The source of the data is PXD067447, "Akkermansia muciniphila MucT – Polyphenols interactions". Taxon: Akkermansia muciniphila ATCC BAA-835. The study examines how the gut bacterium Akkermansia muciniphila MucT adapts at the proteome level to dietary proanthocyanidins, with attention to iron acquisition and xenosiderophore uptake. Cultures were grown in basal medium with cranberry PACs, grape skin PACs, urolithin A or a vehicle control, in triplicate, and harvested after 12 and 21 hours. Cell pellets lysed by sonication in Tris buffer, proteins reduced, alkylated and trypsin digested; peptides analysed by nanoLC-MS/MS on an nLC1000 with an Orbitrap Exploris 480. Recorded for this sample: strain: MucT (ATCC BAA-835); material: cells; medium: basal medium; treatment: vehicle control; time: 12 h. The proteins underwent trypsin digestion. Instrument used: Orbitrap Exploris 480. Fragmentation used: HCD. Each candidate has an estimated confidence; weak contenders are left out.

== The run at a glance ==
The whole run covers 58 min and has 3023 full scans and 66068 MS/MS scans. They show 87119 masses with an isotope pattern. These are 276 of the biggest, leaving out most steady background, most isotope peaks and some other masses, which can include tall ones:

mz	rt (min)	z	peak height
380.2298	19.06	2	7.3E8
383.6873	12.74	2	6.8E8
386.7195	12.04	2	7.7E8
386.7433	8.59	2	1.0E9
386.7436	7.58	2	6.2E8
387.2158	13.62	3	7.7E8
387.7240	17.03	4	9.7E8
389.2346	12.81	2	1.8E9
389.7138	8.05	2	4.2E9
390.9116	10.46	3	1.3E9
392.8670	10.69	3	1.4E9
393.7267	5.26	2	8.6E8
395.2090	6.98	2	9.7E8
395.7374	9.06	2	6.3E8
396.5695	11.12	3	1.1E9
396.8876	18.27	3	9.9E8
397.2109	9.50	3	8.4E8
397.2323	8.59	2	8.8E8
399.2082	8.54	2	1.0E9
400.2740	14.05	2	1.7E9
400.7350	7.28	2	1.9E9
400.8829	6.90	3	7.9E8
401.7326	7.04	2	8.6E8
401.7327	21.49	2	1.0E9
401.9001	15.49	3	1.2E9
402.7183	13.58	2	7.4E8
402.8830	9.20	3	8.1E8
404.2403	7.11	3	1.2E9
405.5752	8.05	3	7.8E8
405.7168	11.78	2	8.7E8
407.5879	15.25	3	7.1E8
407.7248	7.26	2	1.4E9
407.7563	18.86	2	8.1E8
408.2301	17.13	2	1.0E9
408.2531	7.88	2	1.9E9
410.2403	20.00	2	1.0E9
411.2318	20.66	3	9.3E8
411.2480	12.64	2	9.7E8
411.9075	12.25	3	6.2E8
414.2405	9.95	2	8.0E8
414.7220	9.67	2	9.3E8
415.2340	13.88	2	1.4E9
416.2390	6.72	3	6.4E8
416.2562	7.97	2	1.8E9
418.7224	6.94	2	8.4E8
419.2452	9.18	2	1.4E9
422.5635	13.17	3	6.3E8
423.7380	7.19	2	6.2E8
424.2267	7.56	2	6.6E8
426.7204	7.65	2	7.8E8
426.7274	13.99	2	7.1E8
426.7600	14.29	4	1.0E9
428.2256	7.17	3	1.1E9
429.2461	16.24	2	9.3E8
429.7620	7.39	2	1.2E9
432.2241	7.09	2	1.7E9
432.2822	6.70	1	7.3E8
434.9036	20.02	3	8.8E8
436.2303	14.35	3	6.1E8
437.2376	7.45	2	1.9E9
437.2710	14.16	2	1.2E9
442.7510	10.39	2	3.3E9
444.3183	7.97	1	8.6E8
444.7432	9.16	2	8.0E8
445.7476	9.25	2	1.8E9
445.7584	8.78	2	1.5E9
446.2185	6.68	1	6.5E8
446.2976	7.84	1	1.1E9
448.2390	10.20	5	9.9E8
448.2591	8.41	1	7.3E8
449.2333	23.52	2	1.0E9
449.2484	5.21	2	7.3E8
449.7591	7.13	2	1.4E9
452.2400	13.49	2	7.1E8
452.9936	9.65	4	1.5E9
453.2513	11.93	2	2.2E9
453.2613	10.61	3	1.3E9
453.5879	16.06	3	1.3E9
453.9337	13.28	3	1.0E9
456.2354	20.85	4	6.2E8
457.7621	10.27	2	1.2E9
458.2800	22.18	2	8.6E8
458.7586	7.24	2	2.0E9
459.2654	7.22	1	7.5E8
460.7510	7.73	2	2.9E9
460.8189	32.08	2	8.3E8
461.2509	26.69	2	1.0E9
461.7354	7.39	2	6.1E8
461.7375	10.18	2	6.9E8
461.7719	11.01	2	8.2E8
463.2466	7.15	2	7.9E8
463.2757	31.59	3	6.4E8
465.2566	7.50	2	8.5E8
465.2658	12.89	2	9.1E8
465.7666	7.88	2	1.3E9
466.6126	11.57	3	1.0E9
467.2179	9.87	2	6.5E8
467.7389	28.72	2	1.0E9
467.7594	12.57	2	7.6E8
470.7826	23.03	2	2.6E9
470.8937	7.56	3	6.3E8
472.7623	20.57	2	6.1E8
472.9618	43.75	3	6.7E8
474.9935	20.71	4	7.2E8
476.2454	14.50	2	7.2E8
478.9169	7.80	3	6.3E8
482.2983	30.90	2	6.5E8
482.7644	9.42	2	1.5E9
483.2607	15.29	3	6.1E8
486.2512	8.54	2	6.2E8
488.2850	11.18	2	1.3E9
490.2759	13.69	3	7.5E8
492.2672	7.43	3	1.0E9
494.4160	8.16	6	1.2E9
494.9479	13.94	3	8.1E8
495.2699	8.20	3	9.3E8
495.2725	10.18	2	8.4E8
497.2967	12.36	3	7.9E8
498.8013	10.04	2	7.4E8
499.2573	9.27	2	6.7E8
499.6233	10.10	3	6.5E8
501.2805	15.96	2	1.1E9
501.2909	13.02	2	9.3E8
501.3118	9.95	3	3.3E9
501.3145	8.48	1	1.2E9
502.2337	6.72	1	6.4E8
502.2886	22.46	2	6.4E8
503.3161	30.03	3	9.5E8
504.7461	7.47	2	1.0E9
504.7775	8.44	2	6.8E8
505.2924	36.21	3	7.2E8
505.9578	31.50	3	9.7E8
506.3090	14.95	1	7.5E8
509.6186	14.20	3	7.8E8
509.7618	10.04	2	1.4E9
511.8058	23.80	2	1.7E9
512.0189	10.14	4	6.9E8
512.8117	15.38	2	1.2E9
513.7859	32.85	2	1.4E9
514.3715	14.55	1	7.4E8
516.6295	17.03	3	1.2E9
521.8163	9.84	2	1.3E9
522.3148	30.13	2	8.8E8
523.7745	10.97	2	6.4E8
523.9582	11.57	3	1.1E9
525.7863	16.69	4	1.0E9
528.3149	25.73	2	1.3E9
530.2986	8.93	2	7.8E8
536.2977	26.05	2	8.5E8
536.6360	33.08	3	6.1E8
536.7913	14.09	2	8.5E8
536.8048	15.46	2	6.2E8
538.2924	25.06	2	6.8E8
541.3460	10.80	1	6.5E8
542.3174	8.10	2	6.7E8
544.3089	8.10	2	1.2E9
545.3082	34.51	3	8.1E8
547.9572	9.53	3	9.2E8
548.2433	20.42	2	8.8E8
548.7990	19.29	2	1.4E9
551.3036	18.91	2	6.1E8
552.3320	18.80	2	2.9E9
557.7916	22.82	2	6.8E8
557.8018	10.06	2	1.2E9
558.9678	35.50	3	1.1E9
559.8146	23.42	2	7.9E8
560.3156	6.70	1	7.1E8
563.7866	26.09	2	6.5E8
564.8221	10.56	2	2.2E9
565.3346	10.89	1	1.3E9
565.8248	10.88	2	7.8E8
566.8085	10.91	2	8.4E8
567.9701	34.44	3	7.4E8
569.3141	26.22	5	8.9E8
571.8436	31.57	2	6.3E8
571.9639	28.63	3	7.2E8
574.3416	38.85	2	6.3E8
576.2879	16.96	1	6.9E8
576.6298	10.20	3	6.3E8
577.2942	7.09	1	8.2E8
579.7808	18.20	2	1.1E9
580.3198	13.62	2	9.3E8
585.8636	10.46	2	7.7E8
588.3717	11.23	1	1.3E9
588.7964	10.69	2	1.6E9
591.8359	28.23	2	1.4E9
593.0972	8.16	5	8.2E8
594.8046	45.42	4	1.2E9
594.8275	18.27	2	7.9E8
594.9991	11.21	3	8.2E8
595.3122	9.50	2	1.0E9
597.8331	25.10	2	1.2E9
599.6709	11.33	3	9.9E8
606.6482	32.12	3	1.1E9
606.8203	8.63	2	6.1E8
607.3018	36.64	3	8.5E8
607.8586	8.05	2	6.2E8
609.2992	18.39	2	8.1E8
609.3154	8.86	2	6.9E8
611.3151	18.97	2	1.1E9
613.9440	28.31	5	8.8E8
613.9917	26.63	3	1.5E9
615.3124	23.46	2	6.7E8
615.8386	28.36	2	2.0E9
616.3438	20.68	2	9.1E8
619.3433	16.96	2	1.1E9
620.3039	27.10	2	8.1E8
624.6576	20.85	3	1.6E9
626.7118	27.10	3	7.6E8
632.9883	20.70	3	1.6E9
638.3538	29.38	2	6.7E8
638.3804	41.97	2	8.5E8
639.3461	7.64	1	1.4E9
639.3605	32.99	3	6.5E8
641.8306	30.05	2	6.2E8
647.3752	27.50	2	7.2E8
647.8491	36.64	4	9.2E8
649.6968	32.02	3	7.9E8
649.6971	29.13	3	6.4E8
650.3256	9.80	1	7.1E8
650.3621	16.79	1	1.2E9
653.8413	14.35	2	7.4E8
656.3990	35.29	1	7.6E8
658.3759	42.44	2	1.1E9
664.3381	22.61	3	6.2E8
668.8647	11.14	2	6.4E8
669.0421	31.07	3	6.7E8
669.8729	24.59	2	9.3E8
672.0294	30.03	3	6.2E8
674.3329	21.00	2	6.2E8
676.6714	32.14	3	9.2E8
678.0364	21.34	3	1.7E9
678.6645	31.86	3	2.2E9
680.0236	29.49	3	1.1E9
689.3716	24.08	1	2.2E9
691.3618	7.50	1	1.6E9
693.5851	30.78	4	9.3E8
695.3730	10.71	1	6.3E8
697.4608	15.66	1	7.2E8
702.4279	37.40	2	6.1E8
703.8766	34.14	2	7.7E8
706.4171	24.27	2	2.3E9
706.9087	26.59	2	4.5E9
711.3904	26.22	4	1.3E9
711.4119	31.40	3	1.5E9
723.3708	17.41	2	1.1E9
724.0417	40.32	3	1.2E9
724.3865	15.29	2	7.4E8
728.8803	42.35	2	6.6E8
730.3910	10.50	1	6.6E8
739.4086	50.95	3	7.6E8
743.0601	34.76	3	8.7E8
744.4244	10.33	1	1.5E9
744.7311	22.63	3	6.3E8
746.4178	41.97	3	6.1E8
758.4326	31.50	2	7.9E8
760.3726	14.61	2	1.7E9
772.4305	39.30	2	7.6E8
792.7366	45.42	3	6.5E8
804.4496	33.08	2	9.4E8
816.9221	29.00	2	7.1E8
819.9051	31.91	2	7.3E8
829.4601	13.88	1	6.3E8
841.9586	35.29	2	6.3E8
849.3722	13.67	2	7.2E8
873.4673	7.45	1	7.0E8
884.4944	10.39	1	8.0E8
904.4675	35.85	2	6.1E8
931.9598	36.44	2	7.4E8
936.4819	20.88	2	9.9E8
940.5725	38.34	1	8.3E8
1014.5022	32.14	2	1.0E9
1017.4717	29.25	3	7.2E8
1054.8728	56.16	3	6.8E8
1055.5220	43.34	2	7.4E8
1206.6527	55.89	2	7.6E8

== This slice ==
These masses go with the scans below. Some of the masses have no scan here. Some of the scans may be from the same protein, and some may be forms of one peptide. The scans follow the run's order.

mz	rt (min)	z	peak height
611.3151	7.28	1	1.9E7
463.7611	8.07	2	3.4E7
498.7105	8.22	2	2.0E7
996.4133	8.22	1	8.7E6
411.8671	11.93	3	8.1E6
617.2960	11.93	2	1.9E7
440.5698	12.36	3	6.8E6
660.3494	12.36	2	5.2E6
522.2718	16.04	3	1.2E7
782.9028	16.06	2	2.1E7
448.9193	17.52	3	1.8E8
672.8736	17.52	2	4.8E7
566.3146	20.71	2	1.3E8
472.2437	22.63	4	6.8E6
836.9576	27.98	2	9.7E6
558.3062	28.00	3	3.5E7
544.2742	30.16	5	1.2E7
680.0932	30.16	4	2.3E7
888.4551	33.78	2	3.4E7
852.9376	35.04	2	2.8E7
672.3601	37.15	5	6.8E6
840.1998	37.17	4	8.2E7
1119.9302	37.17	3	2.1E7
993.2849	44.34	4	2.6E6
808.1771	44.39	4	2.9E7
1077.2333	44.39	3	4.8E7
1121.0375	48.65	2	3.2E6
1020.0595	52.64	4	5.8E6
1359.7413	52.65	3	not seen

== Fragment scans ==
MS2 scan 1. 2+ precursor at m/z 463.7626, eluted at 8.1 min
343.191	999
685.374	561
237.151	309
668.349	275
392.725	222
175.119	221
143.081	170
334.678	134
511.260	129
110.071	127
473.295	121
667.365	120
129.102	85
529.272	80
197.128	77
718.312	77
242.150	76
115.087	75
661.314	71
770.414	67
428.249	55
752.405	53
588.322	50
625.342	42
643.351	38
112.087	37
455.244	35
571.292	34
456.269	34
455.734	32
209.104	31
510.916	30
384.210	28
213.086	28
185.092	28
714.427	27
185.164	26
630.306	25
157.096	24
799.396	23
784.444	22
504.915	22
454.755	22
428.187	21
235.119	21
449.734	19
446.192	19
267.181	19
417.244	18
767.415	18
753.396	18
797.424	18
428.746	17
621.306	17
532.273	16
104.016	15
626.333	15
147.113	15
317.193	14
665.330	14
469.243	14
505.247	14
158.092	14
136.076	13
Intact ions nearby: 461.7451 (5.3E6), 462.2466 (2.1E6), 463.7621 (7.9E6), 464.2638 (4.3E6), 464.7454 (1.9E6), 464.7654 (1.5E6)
Candidates: {"AAVPDAARR": "firm, 99%"}
Protein: General substrate transporter (Amuc_0419, B2UNE5)
Fragment assignments: 112.087 is immonium R-NH3; 115.087 is a2; 143.081 is b2; 158.092 is y1-NH3; 175.119 is y1; 185.092 is int PD-CO; 197.128 is int VP; 213.086 is int PD; 237.151 is y4++; 242.150 is b3; 334.678 is y6-NH3++; 343.191 is y6++; 384.210 is y7-NH3++; 392.725 is y7++; 454.755 is precursor-H2O++; 455.244 is precursor-NH3++; 456.269 is y4-NH3; 473.295 is y4; 511.260 is int PDAAR; 571.292 is y5-NH3; 588.322 is y5; 667.365 is y6-H2O; 668.349 is y6-NH3; 685.374 is y6; 752.405 is b8; 767.415 is y7-NH3; 784.444 is y7

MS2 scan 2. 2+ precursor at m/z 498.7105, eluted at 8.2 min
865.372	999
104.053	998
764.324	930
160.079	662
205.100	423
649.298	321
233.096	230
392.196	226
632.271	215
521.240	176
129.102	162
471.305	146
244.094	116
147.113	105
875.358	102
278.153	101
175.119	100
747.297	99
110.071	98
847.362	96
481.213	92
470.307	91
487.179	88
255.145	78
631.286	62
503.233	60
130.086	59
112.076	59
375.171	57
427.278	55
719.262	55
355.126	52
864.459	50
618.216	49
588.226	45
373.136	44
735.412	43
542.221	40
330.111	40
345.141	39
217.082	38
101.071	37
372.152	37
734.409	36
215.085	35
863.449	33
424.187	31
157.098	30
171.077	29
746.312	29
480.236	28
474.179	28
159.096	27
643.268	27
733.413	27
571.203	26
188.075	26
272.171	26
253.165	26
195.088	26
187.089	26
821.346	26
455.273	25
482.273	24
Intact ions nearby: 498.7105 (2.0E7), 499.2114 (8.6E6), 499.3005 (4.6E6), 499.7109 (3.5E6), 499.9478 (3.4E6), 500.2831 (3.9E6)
Candidates: {"MTDQENMK": "firm, 99%"}
Protein: General substrate transporter (Amuc_0419, B2UNE5)
Fragment assignments: 101.071 is immonium Q; 104.053 is immonium M; 129.102 is y1-H2O; 130.086 is y1-NH3; 147.113 is y1; 205.100 is a2; 215.085 is b2-H2O; 217.082 is int TD; 233.096 is b2; 244.094 is int DQ; 278.153 is y2; 330.111 is b3-H2O; 345.141 is int TDQ; 355.126 is int DQE-H2O; 372.152 is int QEN; 373.136 is int DQE; 375.171 is y3-NH3; 392.196 is y3; 424.187 is y7-H2O++; 487.179 is int DQEN; 503.233 is y4-H2O; 521.240 is y4; 631.286 is y5-H2O; 632.271 is y5-NH3; 649.298 is y5; 719.262 is b6; 746.312 is y6-H2O; 747.297 is y6-NH3; 764.324 is y6; 847.362 is y7-H2O; 865.372 is y7

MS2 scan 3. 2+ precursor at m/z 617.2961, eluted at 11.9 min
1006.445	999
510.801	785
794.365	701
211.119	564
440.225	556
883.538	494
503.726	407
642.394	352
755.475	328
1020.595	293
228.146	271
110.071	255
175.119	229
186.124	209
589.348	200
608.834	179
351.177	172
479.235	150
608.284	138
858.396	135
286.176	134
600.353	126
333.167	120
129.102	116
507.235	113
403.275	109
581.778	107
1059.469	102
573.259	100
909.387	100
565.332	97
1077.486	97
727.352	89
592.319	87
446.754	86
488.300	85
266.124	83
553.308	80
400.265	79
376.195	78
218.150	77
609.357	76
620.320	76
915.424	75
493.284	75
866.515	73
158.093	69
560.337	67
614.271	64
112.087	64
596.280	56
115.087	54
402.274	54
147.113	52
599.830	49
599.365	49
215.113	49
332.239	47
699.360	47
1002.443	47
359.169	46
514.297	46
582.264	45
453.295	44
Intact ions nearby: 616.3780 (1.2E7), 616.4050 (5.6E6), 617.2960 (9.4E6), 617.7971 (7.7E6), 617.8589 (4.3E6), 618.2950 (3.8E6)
Candidates: {"ARPDC[Propionamide]IMGSGR": "good, 90%"}
Protein: Malate dehydrogenase (Oxaloacetate-decarboxylating) (NADP(+)) (Amuc_2106, B2UPN7)
Fragment assignments: 112.087 is immonium R-NH3; 158.093 is y1-NH3; 175.119 is y1; 211.119 is b2-NH3; 215.113 is y2-NH3; 228.146 is b2; 359.169 is y4-NH3; 376.195 is y4; 440.225 is b4; 503.726 is y9++; 507.235 is y5; 573.259 is y10-NH3++; 581.778 is y10++; 608.284 is precursor-H2O++; 614.271 is b5; 620.320 is y6; 699.360 is a6; 727.352 is b6; 794.365 is y7; 858.396 is b7; 909.387 is y8; 915.424 is b8; 1002.443 is b9; 1006.445 is y9; 1059.469 is b10

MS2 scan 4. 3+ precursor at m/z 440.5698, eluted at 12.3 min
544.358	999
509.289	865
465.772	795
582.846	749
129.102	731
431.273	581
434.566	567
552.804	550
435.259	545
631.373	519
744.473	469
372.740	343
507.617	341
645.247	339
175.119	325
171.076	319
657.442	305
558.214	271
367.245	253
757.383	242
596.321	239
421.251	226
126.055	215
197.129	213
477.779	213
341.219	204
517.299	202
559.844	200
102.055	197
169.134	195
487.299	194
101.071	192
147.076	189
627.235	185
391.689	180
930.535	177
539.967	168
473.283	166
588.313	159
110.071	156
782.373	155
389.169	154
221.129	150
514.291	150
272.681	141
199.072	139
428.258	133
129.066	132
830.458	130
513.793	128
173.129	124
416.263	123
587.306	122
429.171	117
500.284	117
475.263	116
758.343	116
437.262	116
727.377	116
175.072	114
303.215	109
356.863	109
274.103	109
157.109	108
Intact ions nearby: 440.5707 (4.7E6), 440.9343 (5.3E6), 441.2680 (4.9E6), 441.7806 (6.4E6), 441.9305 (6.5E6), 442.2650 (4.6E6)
Candidates: {"QSSSGESLLQRK": "firm, 99%"}
Protein: General substrate transporter (Amuc_0419, B2UNE5)
Fragment assignments: 101.071 is a1; 102.055 is immonium E; 129.102 is y1-H2O; 147.076 is int SS-CO; 175.072 is int SS; 199.072 is b2-NH3; 272.681 is y4++; 274.103 is int SGE; 303.215 is y2; 372.740 is y6++; 428.258 is y7-H2O++; 429.171 is b5-H2O; 431.273 is y3; 434.566 is precursor-H2O+++; 437.262 is y7++; 465.772 is y8++; 500.284 is y9-H2O++; 509.289 is y9++; 544.358 is y4; 552.804 is y10++; 558.214 is b6-H2O; 596.321 is y11++; 645.247 is b7-H2O; 657.442 is y5; 744.473 is y6; 930.535 is y8
Looks chimeric with: RPIPIRDGQIR, 3+, precursor 440.93. Ions: 175.119 is y1; 367.245 is b3; 416.263 is y3; 473.283 is y4; 588.313 is y5

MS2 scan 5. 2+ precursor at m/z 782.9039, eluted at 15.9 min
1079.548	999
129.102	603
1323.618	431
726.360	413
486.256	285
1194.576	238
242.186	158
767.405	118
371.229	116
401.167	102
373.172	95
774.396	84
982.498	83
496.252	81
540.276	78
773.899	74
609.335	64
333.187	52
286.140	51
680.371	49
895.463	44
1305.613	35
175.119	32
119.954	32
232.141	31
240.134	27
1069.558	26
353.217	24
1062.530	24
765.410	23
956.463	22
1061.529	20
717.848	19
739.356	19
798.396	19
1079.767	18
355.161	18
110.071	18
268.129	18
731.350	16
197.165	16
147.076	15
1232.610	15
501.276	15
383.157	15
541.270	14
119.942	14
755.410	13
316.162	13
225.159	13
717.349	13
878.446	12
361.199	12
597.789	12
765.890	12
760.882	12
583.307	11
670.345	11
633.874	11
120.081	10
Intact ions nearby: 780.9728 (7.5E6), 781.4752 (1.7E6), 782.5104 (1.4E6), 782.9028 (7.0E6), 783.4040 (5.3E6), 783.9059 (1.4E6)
Candidates: {"IKEDPSQSALYTGR": "firm, 99%"}
Protein: Malate dehydrogenase (Oxaloacetate-decarboxylating) (NADP(+)) (Amuc_2106, B2UPN7)
Fragment assignments: 175.119 is y1; 225.159 is b2-NH3; 232.141 is y2; 242.186 is b2; 316.162 is y3-NH3; 333.187 is y3; 353.217 is b3-H2O; 355.161 is int KED-H2O; 371.229 is b3; 373.172 is int KED; 486.256 is b4; 496.252 is y4; 540.276 is y10++; 583.307 is b5; 597.789 is y11++; 609.335 is y5; 670.345 is b6; 680.371 is y6; 717.349 is y13-H2O++; 717.848 is y13-NH3++; 726.360 is y13++; 767.405 is y7; 773.899 is precursor-H2O++; 774.396 is precursor-NH3++; 798.396 is b7; 878.446 is y8-NH3; 895.463 is y8; 956.463 is b9; 982.498 is y9; 1061.529 is y10-H2O; 1062.530 is y10-NH3; 1069.558 is b10; 1079.548 is y10; 1194.576 is y11; 1232.610 is b11; 1305.613 is y12-H2O; 1323.618 is y12

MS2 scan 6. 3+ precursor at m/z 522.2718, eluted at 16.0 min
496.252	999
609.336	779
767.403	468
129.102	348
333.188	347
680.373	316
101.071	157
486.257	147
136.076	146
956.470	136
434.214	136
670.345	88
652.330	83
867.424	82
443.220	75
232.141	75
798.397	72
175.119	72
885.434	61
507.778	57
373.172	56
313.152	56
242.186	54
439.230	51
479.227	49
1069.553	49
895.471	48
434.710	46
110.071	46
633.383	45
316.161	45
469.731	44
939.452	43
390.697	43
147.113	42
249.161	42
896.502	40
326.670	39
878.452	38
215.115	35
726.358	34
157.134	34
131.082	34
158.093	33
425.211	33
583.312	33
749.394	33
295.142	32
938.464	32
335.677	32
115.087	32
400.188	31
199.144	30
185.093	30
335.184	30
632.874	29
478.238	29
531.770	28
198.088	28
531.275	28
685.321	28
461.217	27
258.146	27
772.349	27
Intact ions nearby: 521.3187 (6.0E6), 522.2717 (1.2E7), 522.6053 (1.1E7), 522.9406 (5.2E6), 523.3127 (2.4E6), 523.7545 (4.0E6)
The same neutral mass as scan 5, at another charge and at about the same time. Recurring here: that scan's y2, y3, y4, y5, y6, y7, y8 and y13++.
Candidates: {"IKEDPSQSALYTGR": "firm, 99%"}
Protein: Malate dehydrogenase (Oxaloacetate-decarboxylating) (NADP(+)) (Amuc_2106, B2UPN7)
Fragment assignments: 101.071 is immonium Q; 136.076 is immonium Y; 158.093 is y1-NH3; 175.119 is y1; 185.093 is int PS; 215.115 is y2-NH3; 232.141 is y2; 242.186 is b2; 258.146 is int KE; 295.142 is int PSQ-H2O; 313.152 is int PSQ; 316.161 is y3-NH3; 326.670 is b6-H2O++; 333.188 is y3; 335.677 is b6++; 373.172 is int KED; 390.697 is b7-H2O++; 434.214 is b8-H2O++; 434.710 is b8-NH3++; 439.230 is y8-H2O++; 443.220 is b8++; 469.731 is b9-H2O++; 478.238 is y4-H2O; 479.227 is y4-NH3; 486.257 is b4; 496.252 is y4; 531.275 is y10-H2O++; 531.770 is y10-NH3++; 583.312 is b5; 609.336 is y5; 652.330 is b6-H2O; 670.345 is b6; 680.373 is y6; 726.358 is y13++; 749.394 is y7-H2O; 767.403 is y7; 798.397 is b7; 867.424 is b8-H2O; 885.434 is b8; 895.471 is y8; 938.464 is b9-H2O; 939.452 is b9-NH3; 956.470 is b9; 1069.553 is b10

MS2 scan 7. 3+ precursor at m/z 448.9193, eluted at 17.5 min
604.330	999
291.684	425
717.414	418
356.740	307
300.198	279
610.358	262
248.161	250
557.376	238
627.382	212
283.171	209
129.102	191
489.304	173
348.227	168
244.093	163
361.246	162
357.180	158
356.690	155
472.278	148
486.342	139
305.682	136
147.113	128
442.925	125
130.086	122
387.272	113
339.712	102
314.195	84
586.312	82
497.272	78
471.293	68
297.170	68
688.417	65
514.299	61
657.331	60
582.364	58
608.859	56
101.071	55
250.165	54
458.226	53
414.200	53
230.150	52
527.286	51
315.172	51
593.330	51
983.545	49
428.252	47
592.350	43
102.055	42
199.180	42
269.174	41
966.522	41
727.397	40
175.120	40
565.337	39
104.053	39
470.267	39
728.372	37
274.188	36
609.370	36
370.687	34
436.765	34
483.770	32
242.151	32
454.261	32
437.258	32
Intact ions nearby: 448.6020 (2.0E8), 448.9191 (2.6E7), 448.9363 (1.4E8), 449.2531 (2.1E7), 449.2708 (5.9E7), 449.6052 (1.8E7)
Candidates: {"GRKDEAMAVLVR": "good, 90%"}
Protein: General substrate transporter (Amuc_0419, B2UNE5)
Fragment assignments: 102.055 is immonium E; 104.053 is immonium M; 175.120 is y1; 274.188 is y2; 387.272 is y3; 486.342 is y4; 527.286 is b10-H2O++; 557.376 is y5; 657.331 is b6; 688.417 is y6
Looks chimeric with: KKEQLIDQLTK, 3+, precursor 448.60. Ions: 147.113 is y1; 248.161 is y2; 361.246 is y3; 489.304 is y4; 514.299 is b4; 604.330 is y5; 627.382 is b5; 717.414 is y6

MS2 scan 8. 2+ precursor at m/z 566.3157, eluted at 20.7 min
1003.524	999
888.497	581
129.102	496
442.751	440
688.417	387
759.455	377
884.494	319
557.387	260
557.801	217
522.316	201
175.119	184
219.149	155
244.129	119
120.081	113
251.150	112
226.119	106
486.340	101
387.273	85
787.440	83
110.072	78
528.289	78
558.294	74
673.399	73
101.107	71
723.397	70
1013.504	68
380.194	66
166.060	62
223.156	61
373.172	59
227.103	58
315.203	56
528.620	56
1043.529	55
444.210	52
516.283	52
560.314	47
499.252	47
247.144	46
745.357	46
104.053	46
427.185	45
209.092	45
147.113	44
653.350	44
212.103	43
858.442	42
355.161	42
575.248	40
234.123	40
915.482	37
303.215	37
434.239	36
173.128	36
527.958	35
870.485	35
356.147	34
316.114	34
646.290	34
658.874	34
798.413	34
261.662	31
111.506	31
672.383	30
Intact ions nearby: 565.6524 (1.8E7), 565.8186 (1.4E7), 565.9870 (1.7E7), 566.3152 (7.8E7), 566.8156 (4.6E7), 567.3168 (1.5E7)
Against scan 7, this peptide measures about 213.12 Da lighter. Recurring here: scan 7's y1, y3, y4 and y6. Shifted by that mass: scan 7's b6 to 444.210 (b4 here).
Candidates: {"KDEAMAVLVR": "firm, 99%"}
Protein: General substrate transporter (Amuc_0419, B2UNE5)
Fragment assignments: 101.107 is a1; 104.053 is immonium M; 175.119 is y1; 226.119 is b2-H2O; 227.103 is b2-NH3; 244.129 is b2; 316.114 is int DEA; 355.161 is b3-H2O; 356.147 is b3-NH3; 373.172 is b3; 387.273 is y3; 427.185 is b4-NH3; 444.210 is b4; 486.340 is y4; 557.801 is precursor-NH3++; 575.248 is b5; 646.290 is b6; 688.417 is y6; 745.357 is b7; 759.455 is y7; 858.442 is b8; 870.485 is y8-H2O; 888.497 is y8; 1003.524 is y9

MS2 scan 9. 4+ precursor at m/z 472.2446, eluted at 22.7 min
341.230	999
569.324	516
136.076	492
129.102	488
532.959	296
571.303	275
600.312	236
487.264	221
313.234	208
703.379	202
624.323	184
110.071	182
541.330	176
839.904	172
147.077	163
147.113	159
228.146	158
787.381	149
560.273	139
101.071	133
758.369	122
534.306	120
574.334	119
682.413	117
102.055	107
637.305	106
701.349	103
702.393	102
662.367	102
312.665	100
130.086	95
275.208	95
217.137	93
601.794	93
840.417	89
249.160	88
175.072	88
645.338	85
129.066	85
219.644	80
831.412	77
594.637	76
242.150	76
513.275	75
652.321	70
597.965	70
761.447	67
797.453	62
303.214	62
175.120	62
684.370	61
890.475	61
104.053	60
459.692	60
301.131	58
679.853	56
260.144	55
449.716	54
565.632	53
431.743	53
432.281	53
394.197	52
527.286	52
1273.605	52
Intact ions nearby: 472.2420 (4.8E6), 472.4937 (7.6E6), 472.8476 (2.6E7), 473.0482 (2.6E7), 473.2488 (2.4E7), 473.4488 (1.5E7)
Candidates: {"SSDIRLDALQYHSQPR": "good, 90%"}
Protein: Malate dehydrogenase (Oxaloacetate-decarboxylating) (NADP(+)) (Amuc_2106, B2UPN7)
Fragment assignments: 101.071 is immonium Q; 110.071 is immonium H; 136.076 is immonium Y; 147.077 is a2; 175.072 is b2; 175.120 is y1; 312.665 is y5++; 394.197 is b7++; 449.716 is y7-NH3++; 487.264 is y4; 532.959 is y13+++; 571.303 is y14+++; 600.312 is y15+++; 624.323 is y5; 840.417 is b8-H2O

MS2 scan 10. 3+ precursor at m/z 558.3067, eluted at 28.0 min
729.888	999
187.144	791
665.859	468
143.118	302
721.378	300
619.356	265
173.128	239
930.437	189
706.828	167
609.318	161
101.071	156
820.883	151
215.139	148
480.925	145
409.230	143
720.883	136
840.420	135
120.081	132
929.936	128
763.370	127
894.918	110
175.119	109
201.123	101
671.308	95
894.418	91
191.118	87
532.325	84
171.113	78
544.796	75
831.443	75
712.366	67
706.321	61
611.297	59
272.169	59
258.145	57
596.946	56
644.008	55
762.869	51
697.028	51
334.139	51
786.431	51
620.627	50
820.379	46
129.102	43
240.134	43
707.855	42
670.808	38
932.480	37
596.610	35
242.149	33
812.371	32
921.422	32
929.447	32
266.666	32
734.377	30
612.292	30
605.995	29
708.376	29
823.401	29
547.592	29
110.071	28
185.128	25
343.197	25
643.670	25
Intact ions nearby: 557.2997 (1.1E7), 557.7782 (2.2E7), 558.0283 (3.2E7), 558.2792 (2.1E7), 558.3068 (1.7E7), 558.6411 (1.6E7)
Candidates: {"TLQLERTPDSPFIR": "firm, 99%"}
Protein: General substrate transporter (Amuc_0419, B2UNE5)
Fragment assignments: 101.071 is immonium Q; 120.081 is immonium F; 175.119 is y1; 187.144 is a2; 215.139 is b2; 242.149 is int LQ; 266.666 is y4++; 343.197 is b3; 532.325 is y4; 544.796 is y9++; 609.318 is y10++; 619.356 is y5; 665.859 is y11++; 720.883 is y12-H2O++; 721.378 is y12-NH3++; 729.888 is y12++; 734.377 is y6; 786.431 is y13++; 831.443 is y7; 932.480 is y8

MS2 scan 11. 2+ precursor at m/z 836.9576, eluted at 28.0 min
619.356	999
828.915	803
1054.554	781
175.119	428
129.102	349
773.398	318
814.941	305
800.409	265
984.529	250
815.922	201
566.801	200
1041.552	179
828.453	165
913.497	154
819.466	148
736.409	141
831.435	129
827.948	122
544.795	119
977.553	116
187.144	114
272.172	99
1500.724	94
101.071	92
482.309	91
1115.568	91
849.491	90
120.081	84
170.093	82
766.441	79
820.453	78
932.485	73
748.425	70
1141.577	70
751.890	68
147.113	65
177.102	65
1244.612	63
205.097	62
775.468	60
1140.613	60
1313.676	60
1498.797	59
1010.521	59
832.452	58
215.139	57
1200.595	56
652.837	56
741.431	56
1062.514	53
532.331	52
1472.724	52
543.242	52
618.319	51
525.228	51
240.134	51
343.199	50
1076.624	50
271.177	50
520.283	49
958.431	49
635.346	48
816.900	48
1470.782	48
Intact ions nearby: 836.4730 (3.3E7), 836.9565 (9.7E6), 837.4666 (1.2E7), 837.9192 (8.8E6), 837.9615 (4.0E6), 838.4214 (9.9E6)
Same neutral mass as scan 10, in a different charge state and at about the same time. Recurring here: that scan's b2, b3, y1, y4, y5, y7, y8 and y9++.
Candidates: {"TLQLERTPDSPFIR": "firm, 99%"}
Protein: General substrate transporter (Amuc_0419, B2UNE5)
Fragment assignments: 101.071 is immonium Q; 120.081 is immonium F; 175.119 is y1; 187.144 is a2; 215.139 is b2; 271.177 is y2-NH3; 343.199 is b3; 532.331 is y4; 544.795 is y9++; 619.356 is y5; 741.431 is b6; 827.948 is precursor-H2O++; 828.453 is precursor-H2O++ M+1; 831.435 is y7; 932.485 is y8; 1054.554 is b9; 1141.577 is b10; 1200.595 is y10-NH3; 1313.676 is y11-NH3; 1498.797 is b13
Looks chimeric with: GFAGSDVQIGNM[Oxidation]PLPR, 2+, precursor 837.92. Ions: 205.097 is b2; 272.172 is y2; 482.309 is y4; 800.409 is y7; 913.497 is y8; 1041.552 is y9; 1140.613 is y10; 1500.724 is b15

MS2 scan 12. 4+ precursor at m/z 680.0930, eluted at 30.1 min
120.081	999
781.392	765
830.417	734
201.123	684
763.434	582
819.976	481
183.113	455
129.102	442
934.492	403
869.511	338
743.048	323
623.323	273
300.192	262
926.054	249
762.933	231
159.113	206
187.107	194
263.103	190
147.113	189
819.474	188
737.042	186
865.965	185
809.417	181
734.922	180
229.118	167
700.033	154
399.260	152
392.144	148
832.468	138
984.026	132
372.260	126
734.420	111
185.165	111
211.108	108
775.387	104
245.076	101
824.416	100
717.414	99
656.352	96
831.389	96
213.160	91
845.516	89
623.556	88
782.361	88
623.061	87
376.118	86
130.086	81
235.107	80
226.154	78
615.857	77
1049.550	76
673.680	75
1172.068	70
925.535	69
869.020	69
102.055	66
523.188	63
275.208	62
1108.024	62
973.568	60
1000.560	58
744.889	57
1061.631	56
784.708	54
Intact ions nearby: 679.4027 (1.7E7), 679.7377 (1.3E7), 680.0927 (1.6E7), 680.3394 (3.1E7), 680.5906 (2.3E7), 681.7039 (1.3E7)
Candidates: {"EVFDEMVHIEEEEKQKAEELKK": "firm, 99%"}
Protein: General substrate transporter (Amuc_0419, B2UNE5)
Fragment assignments: 102.055 is a1; 120.081 is immonium F; 129.102 is y1-H2O; 130.086 is y1-NH3; 147.113 is y1; 201.123 is a2; 211.108 is b2-H2O; 229.118 is b2; 235.107 is int FD-CO; 245.076 is int DE; 263.103 is int FD; 275.208 is y2; 376.118 is int DEM; 392.144 is int FDE; 523.188 is int FDEM; 615.857 is y10++; 623.061 is y20++++; 623.323 is y15+++; 656.352 is y16+++; 700.033 is y17+++; 717.414 is y6; 743.048 is y18+++; 781.392 is y19+++; 809.417 is y13++; 830.417 is y20+++; 845.516 is y7; 865.965 is y14++; 934.492 is y15++; 973.568 is y8; 984.026 is y16++; 1049.550 is y17++
Looks chimeric with: SVIVIGPELKLNQCGLPKK, 3+, precursor 679.40. Ions: 187.107 is b2; 300.192 is b3; 372.260 is y3; 399.260 is b4; 1000.560 is y9

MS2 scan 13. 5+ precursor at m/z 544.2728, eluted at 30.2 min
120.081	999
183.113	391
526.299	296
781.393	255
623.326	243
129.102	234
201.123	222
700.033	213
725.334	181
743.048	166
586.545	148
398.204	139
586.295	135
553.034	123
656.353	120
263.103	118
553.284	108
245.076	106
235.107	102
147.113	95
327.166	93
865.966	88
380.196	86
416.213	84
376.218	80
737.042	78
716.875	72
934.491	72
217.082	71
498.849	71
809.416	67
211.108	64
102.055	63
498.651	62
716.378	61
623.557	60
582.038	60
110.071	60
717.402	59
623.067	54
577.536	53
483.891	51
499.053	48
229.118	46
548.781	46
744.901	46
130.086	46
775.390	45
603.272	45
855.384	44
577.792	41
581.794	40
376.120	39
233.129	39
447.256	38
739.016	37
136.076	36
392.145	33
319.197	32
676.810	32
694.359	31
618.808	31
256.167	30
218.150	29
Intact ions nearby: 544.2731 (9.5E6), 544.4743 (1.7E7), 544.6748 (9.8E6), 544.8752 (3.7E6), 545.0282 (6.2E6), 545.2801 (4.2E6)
Same neutral mass as scan 12, at another charge and at about the same time. Shared peaks include that scan's y13++, y14++, y15++, y15+++, y16+++, y17+++, y18+++ and y19+++.
Candidates: {"EVFDEMVHIEEEEKQKAEELKK": "firm, 99%"}
Protein: General substrate transporter (Amuc_0419, B2UNE5)
Fragment assignments: 102.055 is a1; 110.071 is immonium H; 120.081 is immonium F; 129.102 is y1-H2O; 130.086 is y1-NH3; 147.113 is y1; 201.123 is a2; 211.108 is b2-H2O; 217.082 is int DE-CO; 229.118 is b2; 235.107 is int FD-CO; 245.076 is int DE; 263.103 is int FD; 376.120 is int DEM; 380.196 is int HIE; 392.145 is int FDE; 498.651 is y20^5; 498.849 is y20^5 M+1; 499.053 is y20^5 M+2; 623.326 is y15+++; 656.353 is y16+++; 700.033 is y17+++; 743.048 is y18+++; 744.901 is y12++; 781.393 is y19+++; 809.416 is y13++; 865.966 is y14++; 934.491 is y15++

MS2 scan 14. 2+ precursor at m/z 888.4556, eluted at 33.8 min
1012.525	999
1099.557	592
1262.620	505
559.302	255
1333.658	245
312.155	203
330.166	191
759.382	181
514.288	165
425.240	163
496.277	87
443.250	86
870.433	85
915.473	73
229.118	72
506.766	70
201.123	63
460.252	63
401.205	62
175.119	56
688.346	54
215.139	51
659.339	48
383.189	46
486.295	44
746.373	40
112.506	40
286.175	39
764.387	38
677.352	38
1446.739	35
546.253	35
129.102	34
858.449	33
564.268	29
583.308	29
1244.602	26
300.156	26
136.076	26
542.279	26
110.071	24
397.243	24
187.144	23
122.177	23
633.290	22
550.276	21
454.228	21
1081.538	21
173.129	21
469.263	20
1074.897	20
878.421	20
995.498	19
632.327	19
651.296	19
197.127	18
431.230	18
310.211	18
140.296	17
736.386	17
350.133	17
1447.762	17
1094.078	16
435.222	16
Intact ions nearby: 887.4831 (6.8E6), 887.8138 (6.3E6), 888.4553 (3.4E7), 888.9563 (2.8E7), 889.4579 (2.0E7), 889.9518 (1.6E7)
Candidates: {"DLTLAYSPGVAEPC[Propionamide]LR": "fair, 70%"}
Protein: Malate dehydrogenase (Oxaloacetate-decarboxylating) (NADP(+)) (Amuc_2106, B2UPN7), if the peptide is right
Fragment assignments: 136.076 is immonium Y; 175.119 is y1; 187.144 is int LT-CO; 197.127 is int LT-H2O; 201.123 is a2; 215.139 is int LT; 229.118 is b2; 286.175 is int TLA; 300.156 is int VAE; 312.155 is b3-H2O; 330.166 is b3; 425.240 is b4-H2O; 435.222 is int LAYS; 443.250 is b4; 454.228 is int PGVAE; 486.295 is a5; 496.277 is b5-H2O; 506.766 is y9++; 514.288 is b5; 542.279 is y4-NH3; 559.302 is y4; 659.339 is b6-H2O; 677.352 is b6; 688.346 is y5; 736.386 is a7; 746.373 is b7-H2O; 759.382 is y6; 764.387 is b7; 858.449 is y7; 915.473 is y8; 995.498 is y9-NH3; 1012.525 is y9; 1081.538 is y10-H2O; 1099.557 is y10; 1244.602 is y11-H2O; 1262.620 is y11; 1333.658 is y12; 1446.739 is y13

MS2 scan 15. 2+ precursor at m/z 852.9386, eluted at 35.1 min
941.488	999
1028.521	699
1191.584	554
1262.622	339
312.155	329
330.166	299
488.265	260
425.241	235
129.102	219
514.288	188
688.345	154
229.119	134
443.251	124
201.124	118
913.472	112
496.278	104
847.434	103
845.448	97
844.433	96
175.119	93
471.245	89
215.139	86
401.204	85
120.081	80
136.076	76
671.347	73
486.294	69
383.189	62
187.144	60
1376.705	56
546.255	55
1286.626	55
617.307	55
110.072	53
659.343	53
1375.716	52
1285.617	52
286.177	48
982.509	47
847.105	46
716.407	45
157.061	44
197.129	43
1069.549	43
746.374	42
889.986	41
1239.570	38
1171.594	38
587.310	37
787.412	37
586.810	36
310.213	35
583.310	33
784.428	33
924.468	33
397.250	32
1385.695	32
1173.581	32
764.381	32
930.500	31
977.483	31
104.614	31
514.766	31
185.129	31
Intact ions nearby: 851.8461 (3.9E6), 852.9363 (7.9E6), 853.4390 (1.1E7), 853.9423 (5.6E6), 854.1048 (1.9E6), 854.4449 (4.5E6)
Candidates: {"DLTLAYSPGVAEPCLR": "firm, 99%"}
Protein: Malate dehydrogenase (Oxaloacetate-decarboxylating) (NADP(+)) (Amuc_2106, B2UPN7)
Fragment assignments: 136.076 is immonium Y; 175.119 is y1; 185.129 is int LA; 187.144 is int LT-CO; 197.129 is int LT-H2O; 201.124 is a2; 215.139 is int LT; 229.119 is b2; 286.177 is int TLA; 312.155 is b3-H2O; 330.166 is b3; 425.241 is b4-H2O; 443.251 is b4; 471.245 is y9++; 486.294 is a5; 488.265 is y4; 496.278 is b5-H2O; 514.288 is b5; 514.766 is y10++; 617.307 is y5; 659.343 is b6-H2O; 688.345 is y6; 746.374 is b7-H2O; 764.381 is b7; 787.412 is y7; 844.433 is y8; 924.468 is y9-NH3; 941.488 is y9; 1028.521 is y10; 1173.581 is y11-H2O; 1191.584 is y11; 1262.622 is y12; 1375.716 is y13
Looks chimeric with: RLTNADLEKMVDTSHEWIIER, 3+, precursor 852.77. Ions: 671.347 is b6; 716.407 is y5; 784.428 is b7; 845.448 is y6; 913.472 is b8; 982.509 is y7; 1069.549 is y8; 1285.617 is y10

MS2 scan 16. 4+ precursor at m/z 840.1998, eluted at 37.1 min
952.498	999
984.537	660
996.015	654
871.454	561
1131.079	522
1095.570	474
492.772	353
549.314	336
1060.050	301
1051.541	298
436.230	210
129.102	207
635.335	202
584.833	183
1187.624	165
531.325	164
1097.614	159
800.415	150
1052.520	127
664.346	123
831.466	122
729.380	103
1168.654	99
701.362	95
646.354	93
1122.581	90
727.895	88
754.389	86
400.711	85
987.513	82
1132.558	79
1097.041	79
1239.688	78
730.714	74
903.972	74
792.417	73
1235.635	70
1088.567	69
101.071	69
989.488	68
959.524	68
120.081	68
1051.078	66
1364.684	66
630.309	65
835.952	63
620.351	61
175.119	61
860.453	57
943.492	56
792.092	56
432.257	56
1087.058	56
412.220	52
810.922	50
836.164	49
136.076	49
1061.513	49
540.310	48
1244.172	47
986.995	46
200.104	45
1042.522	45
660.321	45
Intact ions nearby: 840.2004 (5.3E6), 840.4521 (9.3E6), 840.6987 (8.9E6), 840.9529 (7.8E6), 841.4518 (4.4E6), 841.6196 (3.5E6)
Candidates: {"KDVTADVAALLAAQSPSVQKEFEQGKDVGSIR": "firm, 99%"}
Protein: General substrate transporter (Amuc_0419, B2UNE5)
Fragment assignments: 101.071 is immonium Q; 120.081 is immonium F; 175.119 is y1; 200.104 is int AQ; 400.711 is b8++; 412.220 is int PSVQ; 432.257 is y4; 436.230 is b9++; 492.772 is b10++; 531.325 is y5; 540.310 is b11-H2O++; 549.314 is b11++; 584.833 is b12++; 620.351 is b13++; 630.309 is b6; 635.335 is y17+++; 646.354 is y6; 664.346 is y18+++; 727.895 is b15++; 729.380 is b7; 730.714 is y20+++; 754.389 is y21+++; 792.092 is y22+++; 800.415 is b8; 810.922 is y14++; 831.466 is y8; 860.453 is y15++; 871.454 is b9; 903.972 is y16++; 943.492 is y17-H2O++; 952.498 is y17++; 959.524 is y9; 984.537 is b10; 996.015 is y18++; 1060.050 is y19++; 1087.058 is y20-NH3++; 1088.567 is y10; 1095.570 is y20++; 1097.614 is b11; 1131.079 is y21++; 1168.654 is b12; 1187.624 is y22++; 1235.635 is y11; 1239.688 is b13; 1244.172 is y23++; 1364.684 is y12

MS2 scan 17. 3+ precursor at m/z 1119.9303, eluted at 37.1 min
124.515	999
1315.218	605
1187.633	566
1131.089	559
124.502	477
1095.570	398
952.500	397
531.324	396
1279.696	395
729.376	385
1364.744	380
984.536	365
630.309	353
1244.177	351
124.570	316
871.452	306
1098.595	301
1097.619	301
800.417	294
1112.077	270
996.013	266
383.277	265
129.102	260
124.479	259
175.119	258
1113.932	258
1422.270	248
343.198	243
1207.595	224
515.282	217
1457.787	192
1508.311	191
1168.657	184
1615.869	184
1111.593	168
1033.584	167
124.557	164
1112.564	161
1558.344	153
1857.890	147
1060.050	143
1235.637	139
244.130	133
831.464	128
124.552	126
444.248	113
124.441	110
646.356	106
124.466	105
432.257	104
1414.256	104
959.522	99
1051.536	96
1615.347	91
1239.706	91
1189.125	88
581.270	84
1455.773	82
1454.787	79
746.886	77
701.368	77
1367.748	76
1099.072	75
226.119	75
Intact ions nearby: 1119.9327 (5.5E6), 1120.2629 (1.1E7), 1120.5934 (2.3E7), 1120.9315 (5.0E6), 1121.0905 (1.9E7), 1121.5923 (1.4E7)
The same neutral mass as scan 16, at another charge and at about the same time. Shared peaks include scan 16's y11, y17++, y18++, y19++, y20++, y21++, y22++ and y23++.
Candidates: {"KDVTADVAALLAAQSPSVQKEFEQGKDVGSIR": "firm, 99%"}
Protein: General substrate transporter (Amuc_0419, B2UNE5)
Fragment assignments: 175.119 is y1; 226.119 is b2-H2O; 244.130 is b2; 343.198 is b3; 432.257 is y4; 444.248 is b4; 515.282 is b5; 531.324 is y5; 630.309 is b6; 646.356 is y6; 729.376 is b7; 746.886 is y13++; 800.417 is b8; 831.464 is y8; 871.452 is b9; 952.500 is y17++; 959.522 is y9; 984.536 is b10; 996.013 is y18++; 1051.536 is y19-NH3++; 1060.050 is y19++; 1095.570 is y20++; 1097.619 is b11; 1113.932 is precursor-H2O+++; 1131.089 is y21++; 1168.657 is b12; 1187.633 is y22++; 1235.637 is y11; 1239.706 is b13; 1244.177 is y23++; 1279.696 is y24++; 1315.218 is y25++; 1364.744 is y26++; 1367.748 is b14; 1422.270 is y27++; 1454.787 is b15; 1457.787 is y28++; 1508.311 is y29++; 1615.347 is y31++

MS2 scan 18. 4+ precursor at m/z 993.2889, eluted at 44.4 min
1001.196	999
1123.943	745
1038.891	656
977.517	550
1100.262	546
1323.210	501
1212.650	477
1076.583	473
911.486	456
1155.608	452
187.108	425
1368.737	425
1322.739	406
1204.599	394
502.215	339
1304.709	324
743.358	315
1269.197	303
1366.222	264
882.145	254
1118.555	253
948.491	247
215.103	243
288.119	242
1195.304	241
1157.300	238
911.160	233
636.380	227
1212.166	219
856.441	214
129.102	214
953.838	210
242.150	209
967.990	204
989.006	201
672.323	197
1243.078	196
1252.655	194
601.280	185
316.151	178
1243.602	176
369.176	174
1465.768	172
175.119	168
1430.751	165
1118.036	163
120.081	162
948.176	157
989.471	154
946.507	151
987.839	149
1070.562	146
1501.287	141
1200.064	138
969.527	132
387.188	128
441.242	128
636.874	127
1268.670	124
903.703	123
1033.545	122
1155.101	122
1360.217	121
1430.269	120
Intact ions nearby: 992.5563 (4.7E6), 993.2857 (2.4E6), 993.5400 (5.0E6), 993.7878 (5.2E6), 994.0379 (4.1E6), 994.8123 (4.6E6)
Candidates: {"DVTADVAALLAAQSPSVQKEFEQGKDVGSIRTLQLER": "good, 90%"}
Protein: General substrate transporter (Amuc_0419, B2UNE5)
Fragment assignments: 120.081 is immonium F; 175.119 is y1; 187.108 is a2; 215.103 is b2; 242.150 is int LQ; 288.119 is int TAD; 316.151 is b3; 369.176 is b4-H2O; 387.188 is b4; 502.215 is b5; 601.280 is b6; 636.380 is y11++; 672.323 is b7; 743.358 is b8; 856.441 is b9; 882.145 is y23+++; 953.838 is y25+++; 969.527 is b10; 977.517 is y26+++; 1001.196 is y27+++; 1038.891 is y28+++; 1076.583 is y29+++; 1100.262 is y30+++; 1123.943 is y31+++; 1195.304 is y33+++; 1366.222 is y24++; 1465.768 is y26++; 1501.287 is y27++

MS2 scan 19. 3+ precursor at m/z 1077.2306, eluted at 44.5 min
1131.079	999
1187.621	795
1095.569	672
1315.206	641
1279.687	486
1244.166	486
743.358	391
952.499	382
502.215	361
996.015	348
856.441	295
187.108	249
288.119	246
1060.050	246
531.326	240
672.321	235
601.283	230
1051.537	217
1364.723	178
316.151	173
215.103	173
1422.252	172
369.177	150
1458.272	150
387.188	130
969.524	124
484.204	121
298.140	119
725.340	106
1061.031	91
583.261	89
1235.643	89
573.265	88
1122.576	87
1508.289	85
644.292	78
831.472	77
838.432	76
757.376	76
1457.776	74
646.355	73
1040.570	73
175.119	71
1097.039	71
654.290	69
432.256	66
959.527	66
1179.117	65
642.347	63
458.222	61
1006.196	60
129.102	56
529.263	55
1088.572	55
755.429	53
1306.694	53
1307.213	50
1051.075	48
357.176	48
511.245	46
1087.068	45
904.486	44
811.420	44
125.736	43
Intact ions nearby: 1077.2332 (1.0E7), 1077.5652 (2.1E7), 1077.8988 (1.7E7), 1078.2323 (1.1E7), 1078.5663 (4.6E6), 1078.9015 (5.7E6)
Compared with scan 17, this peptide measures about 128.10 Da lighter. The peaks in common include scan 17's y22++, y23++, y24++, y25++, y26++, y27++, y28++ and y29++. Shifted by that mass: that scan's b3 to 215.103 (b2 here), b4 to 316.151 (b3 here), b5 to 387.188 (b4 here), b6 to 502.215 (b5 here), b7 to 601.283 (b6 here).
Candidates: {"DVTADVAALLAAQSPSVQKEFEQGKDVGSIR": "firm, 99%"}
Protein: General substrate transporter (Amuc_0419, B2UNE5)
Fragment assignments: 175.119 is y1; 187.108 is a2; 215.103 is b2; 288.119 is int TAD; 298.140 is b3-H2O; 316.151 is b3; 357.176 is int ADVA; 369.177 is b4-H2O; 387.188 is b4; 432.256 is y4; 484.204 is b5-H2O; 502.215 is b5; 531.326 is y5; 601.283 is b6; 646.355 is y6; 672.321 is b7; 725.340 is b8-H2O; 743.358 is b8; 831.472 is y8; 838.432 is b9-H2O; 856.441 is b9; 952.499 is y17++; 959.527 is y9; 969.524 is b10; 996.015 is y18++; 1040.570 is b11; 1051.537 is y19-NH3++; 1060.050 is y19++; 1088.572 is y10; 1095.569 is y20++; 1122.576 is y21-NH3++; 1131.079 is y21++; 1179.117 is y22-NH3++; 1187.621 is y22++; 1235.643 is y11; 1244.166 is y23++; 1279.687 is y24++; 1306.694 is y25-NH3++; 1315.206 is y25++; 1364.723 is y26++; 1422.252 is y27++; 1457.776 is y28++; 1458.272 is y28++ M+1; 1508.289 is y29++

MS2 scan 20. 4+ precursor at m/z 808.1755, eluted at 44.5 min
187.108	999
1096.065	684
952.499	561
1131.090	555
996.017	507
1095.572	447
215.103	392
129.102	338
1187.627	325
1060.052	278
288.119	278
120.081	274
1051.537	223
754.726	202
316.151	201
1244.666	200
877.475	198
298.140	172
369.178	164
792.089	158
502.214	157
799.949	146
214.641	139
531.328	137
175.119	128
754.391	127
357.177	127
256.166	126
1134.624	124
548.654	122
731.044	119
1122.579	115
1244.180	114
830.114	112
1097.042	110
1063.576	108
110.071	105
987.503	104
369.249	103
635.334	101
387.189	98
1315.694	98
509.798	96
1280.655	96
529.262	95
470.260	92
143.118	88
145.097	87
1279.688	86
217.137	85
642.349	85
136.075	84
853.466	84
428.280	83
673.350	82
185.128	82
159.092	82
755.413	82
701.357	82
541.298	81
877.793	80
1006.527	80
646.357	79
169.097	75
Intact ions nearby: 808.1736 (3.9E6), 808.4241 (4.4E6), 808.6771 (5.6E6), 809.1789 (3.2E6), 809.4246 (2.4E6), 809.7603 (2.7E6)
The same neutral mass as scan 19, in a different charge state and at about the same time. Recurring here: that scan's y17++, y18++, y19++, y20++, y21++, y22++, y23++ and y24++.
Candidates: {"DVTADVAALLAAQSPSVQKEFEQGKDVGSIR": "firm, 99%"}
Protein: General substrate transporter (Amuc_0419, B2UNE5)
Fragment assignments: 120.081 is immonium F; 175.119 is y1; 185.128 is int AL; 187.108 is a2; 215.103 is b2; 256.166 is int AAL; 288.119 is int TAD; 298.140 is b3-H2O; 316.151 is b3; 357.177 is int ADVA; 369.178 is b4-H2O; 369.249 is int AALL; 387.189 is b4; 502.214 is b5; 531.328 is y5; 635.334 is y17+++; 646.357 is y6; 754.391 is y21+++; 754.726 is y21+++ M+1; 792.089 is y22+++; 853.466 is y24+++; 952.499 is y17++; 987.503 is y18-NH3++; 996.017 is y18++; 1051.537 is y19-NH3++; 1060.052 is y19++; 1095.572 is y20++; 1096.065 is y20++ M+1; 1122.579 is y21-NH3++; 1131.090 is y21++; 1187.627 is y22++; 1244.180 is y23++; 1279.688 is y24++

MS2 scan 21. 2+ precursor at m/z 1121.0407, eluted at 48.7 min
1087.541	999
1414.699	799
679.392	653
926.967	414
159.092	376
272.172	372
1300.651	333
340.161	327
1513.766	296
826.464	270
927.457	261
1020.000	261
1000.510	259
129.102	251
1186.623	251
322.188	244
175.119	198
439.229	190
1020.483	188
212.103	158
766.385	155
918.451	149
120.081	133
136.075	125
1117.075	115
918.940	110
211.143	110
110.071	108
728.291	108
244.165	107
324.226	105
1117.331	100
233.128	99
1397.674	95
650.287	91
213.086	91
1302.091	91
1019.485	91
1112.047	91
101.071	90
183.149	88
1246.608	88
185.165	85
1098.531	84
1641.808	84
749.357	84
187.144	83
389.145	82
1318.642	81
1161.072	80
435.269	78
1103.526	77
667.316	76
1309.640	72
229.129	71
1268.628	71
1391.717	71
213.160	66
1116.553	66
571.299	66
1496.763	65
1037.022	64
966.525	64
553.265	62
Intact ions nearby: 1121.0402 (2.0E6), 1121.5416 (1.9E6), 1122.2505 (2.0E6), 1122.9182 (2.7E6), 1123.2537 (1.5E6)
Candidates: {"SDWPNQVNNVSC[Propionamide]FPFIFR": "good, 90%"}
Protein: Malate dehydrogenase (Oxaloacetate-decarboxylating) (NADP(+)) (Amuc_2106, B2UPN7)
Fragment assignments: 101.071 is immonium Q; 120.081 is immonium F; 159.092 is immonium W; 175.119 is y1; 212.103 is int PN; 322.188 is y2; 340.161 is int PNQ; 389.145 is b3; 435.269 is y3; 439.229 is int PNQV; 667.316 is int PNQVNN; 679.392 is y5; 728.291 is b6; 826.464 is y6; 918.451 is y15-NH3++; 926.967 is y15++; 1000.510 is y7; 1020.000 is y16++; 1087.541 is y8; 1186.623 is y9; 1300.651 is y10; 1397.674 is y11-NH3; 1414.699 is y11; 1513.766 is y12; 1641.808 is y13

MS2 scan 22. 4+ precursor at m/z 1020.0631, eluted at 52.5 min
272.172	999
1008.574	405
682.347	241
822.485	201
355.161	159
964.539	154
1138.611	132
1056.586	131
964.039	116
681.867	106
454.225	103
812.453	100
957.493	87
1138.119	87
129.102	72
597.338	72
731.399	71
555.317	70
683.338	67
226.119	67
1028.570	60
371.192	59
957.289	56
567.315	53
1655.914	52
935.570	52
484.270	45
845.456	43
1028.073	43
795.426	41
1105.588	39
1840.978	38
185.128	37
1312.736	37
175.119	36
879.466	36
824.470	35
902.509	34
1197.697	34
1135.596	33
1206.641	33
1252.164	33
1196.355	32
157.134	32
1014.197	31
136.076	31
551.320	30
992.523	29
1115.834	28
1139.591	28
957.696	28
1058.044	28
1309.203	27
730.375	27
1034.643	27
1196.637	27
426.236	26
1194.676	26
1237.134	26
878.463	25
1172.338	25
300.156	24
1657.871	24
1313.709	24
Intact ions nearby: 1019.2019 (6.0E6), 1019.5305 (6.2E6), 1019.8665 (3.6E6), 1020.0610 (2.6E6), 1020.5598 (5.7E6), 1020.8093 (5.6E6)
Candidates: {"ALADLAKEPVPQEVIDLYGGAPLSFGIDYVIPKPIDPR": "good, 90%"}
Protein: Malate dehydrogenase (Oxaloacetate-decarboxylating) (NADP(+)) (Amuc_2106, B2UPN7)
Fragment assignments: 136.076 is immonium Y; 157.134 is a2; 175.119 is y1; 185.128 is b2; 226.119 is int PQ; 272.172 is y2; 300.156 is int LAD; 355.161 is int PQE; 371.192 is b4; 426.236 is int AKEP; 484.270 is b5; 551.320 is int PKPID; 555.317 is b6; 567.315 is int PQEVI; 597.338 is y5; 681.867 is b13++; 682.347 is int PQEVID; 731.399 is b14++; 795.426 is b8-NH3; 812.453 is b8; 822.485 is y7; 845.456 is b16++; 935.570 is y8; 964.039 is y17++; 964.539 is y17++ M+1; 1008.574 is b10; 1028.073 is y19++; 1028.570 is y19++ M+1; 1034.643 is y9; 1056.586 is y20++; 1138.119 is y21++; 1138.611 is y21++ M+1; 1197.697 is y10; 1252.164 is y23++; 1312.736 is y11

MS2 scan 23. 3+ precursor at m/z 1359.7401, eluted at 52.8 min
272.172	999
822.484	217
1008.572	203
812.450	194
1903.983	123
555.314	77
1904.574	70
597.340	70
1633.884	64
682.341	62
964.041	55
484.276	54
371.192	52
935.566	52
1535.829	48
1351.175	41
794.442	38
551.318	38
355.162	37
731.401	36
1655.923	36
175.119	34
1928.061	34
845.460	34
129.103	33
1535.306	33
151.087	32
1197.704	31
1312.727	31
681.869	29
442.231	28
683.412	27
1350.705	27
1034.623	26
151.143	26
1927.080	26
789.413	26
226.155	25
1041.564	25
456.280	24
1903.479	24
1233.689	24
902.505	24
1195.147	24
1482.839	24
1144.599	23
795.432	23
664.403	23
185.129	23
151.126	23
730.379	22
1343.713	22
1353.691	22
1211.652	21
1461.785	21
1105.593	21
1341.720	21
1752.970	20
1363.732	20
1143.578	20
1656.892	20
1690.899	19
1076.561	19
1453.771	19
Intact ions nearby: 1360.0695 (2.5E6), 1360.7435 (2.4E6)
Same neutral mass as scan 22, in a different charge state and at about the same time. Shared peaks include scan 22's y2, y5, y7, y8, y9, y10, y11 and y17++.
Candidates: {"ALADLAKEPVPQEVIDLYGGAPLSFGIDYVIPKPIDPR": "firm, 99%"}
Protein: Malate dehydrogenase (Oxaloacetate-decarboxylating) (NADP(+)) (Amuc_2106, B2UPN7)
Fragment assignments: 175.119 is y1; 185.129 is b2; 226.155 is int PK; 272.172 is y2; 355.162 is int PQE; 371.192 is b4; 456.280 is a5; 484.276 is b5; 551.318 is int PKPID; 555.314 is b6; 597.340 is y5; 681.869 is b13++; 682.341 is int PQEVID; 683.412 is b7; 731.401 is b14++; 794.442 is b8-H2O; 795.432 is b8-NH3; 812.450 is b8; 822.484 is y7; 845.460 is b16++; 935.566 is y8; 964.041 is y17++; 1008.572 is b10; 1034.623 is y9; 1197.704 is y10; 1233.689 is b12; 1312.727 is y11; 1461.785 is b14; 1482.839 is y13; 1535.306 is y28++; 1927.080 is y17

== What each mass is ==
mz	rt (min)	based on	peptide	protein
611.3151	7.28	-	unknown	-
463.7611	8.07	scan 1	AAVPDAARR	General substrate transporter (B2UNE5)
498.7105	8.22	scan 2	MTDQENMK	General substrate transporter (B2UNE5)
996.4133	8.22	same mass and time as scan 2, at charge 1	MTDQENMK	General substrate transporter (B2UNE5)
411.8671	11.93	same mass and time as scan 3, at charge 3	ARPDC[Propionamide]IMGSGR	Malate dehydrogenase (Oxaloacetate-decarboxylating) (NADP(+)) (B2UPN7)
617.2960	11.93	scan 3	ARPDC[Propionamide]IMGSGR	Malate dehydrogenase (Oxaloacetate-decarboxylating) (NADP(+)) (B2UPN7)
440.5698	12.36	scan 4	QSSSGESLLQRK	General substrate transporter (B2UNE5)
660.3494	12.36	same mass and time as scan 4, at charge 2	QSSSGESLLQRK	General substrate transporter (B2UNE5)
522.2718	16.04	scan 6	IKEDPSQSALYTGR	Malate dehydrogenase (Oxaloacetate-decarboxylating) (NADP(+)) (B2UPN7)
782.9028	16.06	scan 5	IKEDPSQSALYTGR	Malate dehydrogenase (Oxaloacetate-decarboxylating) (NADP(+)) (B2UPN7)
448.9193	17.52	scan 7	GRKDEAMAVLVR	General substrate transporter (B2UNE5)
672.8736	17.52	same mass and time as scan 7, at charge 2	GRKDEAMAVLVR	General substrate transporter (B2UNE5)
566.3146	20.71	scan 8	KDEAMAVLVR	General substrate transporter (B2UNE5)
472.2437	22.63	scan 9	SSDIRLDALQYHSQPR	Malate dehydrogenase (Oxaloacetate-decarboxylating) (NADP(+)) (B2UPN7)
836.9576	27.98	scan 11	TLQLERTPDSPFIR	General substrate transporter (B2UNE5)
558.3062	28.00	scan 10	TLQLERTPDSPFIR	General substrate transporter (B2UNE5)
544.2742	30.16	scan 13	EVFDEMVHIEEEEKQKAEELKK	General substrate transporter (B2UNE5)
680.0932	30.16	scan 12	EVFDEMVHIEEEEKQKAEELKK	General substrate transporter (B2UNE5)
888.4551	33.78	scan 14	DLTLAYSPGVAEPC[Propionamide]LR (uncertain)	Malate dehydrogenase (Oxaloacetate-decarboxylating) (NADP(+)) (B2UPN7), if the peptide is right
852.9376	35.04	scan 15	DLTLAYSPGVAEPCLR	Malate dehydrogenase (Oxaloacetate-decarboxylating) (NADP(+)) (B2UPN7)
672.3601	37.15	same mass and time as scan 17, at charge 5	KDVTADVAALLAAQSPSVQKEFEQGKDVGSIR	General substrate transporter (B2UNE5)
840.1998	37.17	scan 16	KDVTADVAALLAAQSPSVQKEFEQGKDVGSIR	General substrate transporter (B2UNE5)
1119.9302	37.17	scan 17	KDVTADVAALLAAQSPSVQKEFEQGKDVGSIR	General substrate transporter (B2UNE5)
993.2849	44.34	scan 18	DVTADVAALLAAQSPSVQKEFEQGKDVGSIRTLQLER	General substrate transporter (B2UNE5)
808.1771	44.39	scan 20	DVTADVAALLAAQSPSVQKEFEQGKDVGSIR	General substrate transporter (B2UNE5)
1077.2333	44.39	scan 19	DVTADVAALLAAQSPSVQKEFEQGKDVGSIR	General substrate transporter (B2UNE5)
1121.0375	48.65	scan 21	SDWPNQVNNVSC[Propionamide]FPFIFR	Malate dehydrogenase (Oxaloacetate-decarboxylating) (NADP(+)) (B2UPN7)
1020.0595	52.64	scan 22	ALADLAKEPVPQEVIDLYGGAPLSFGIDYVIPKPIDPR	Malate dehydrogenase (Oxaloacetate-decarboxylating) (NADP(+)) (B2UPN7)
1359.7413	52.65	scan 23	ALADLAKEPVPQEVIDLYGGAPLSFGIDYVIPKPIDPR	Malate dehydrogenase (Oxaloacetate-decarboxylating) (NADP(+)) (B2UPN7)

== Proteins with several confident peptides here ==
- Scans 1, 2, 4, 7, 8, 10, 11, 12, 13, 16, 17, 18, 19 and 20: 10 peptides of General substrate transporter (Amuc_0419, B2UNE5). These scans cover residues 1-17, 226-237, 246-279 and 377-422 of its 653 residues.
- Scans 3, 5, 6, 9, 15, 21, 22 and 23: 6 peptides of Malate dehydrogenase (Oxaloacetate-decarboxylating) (NADP(+)) (Amuc_2106, B2UPN7). These scans cover residues 2-17, 34-63, 298-326 and 347-384 of its 436 residues. Scan 14 may belong here too.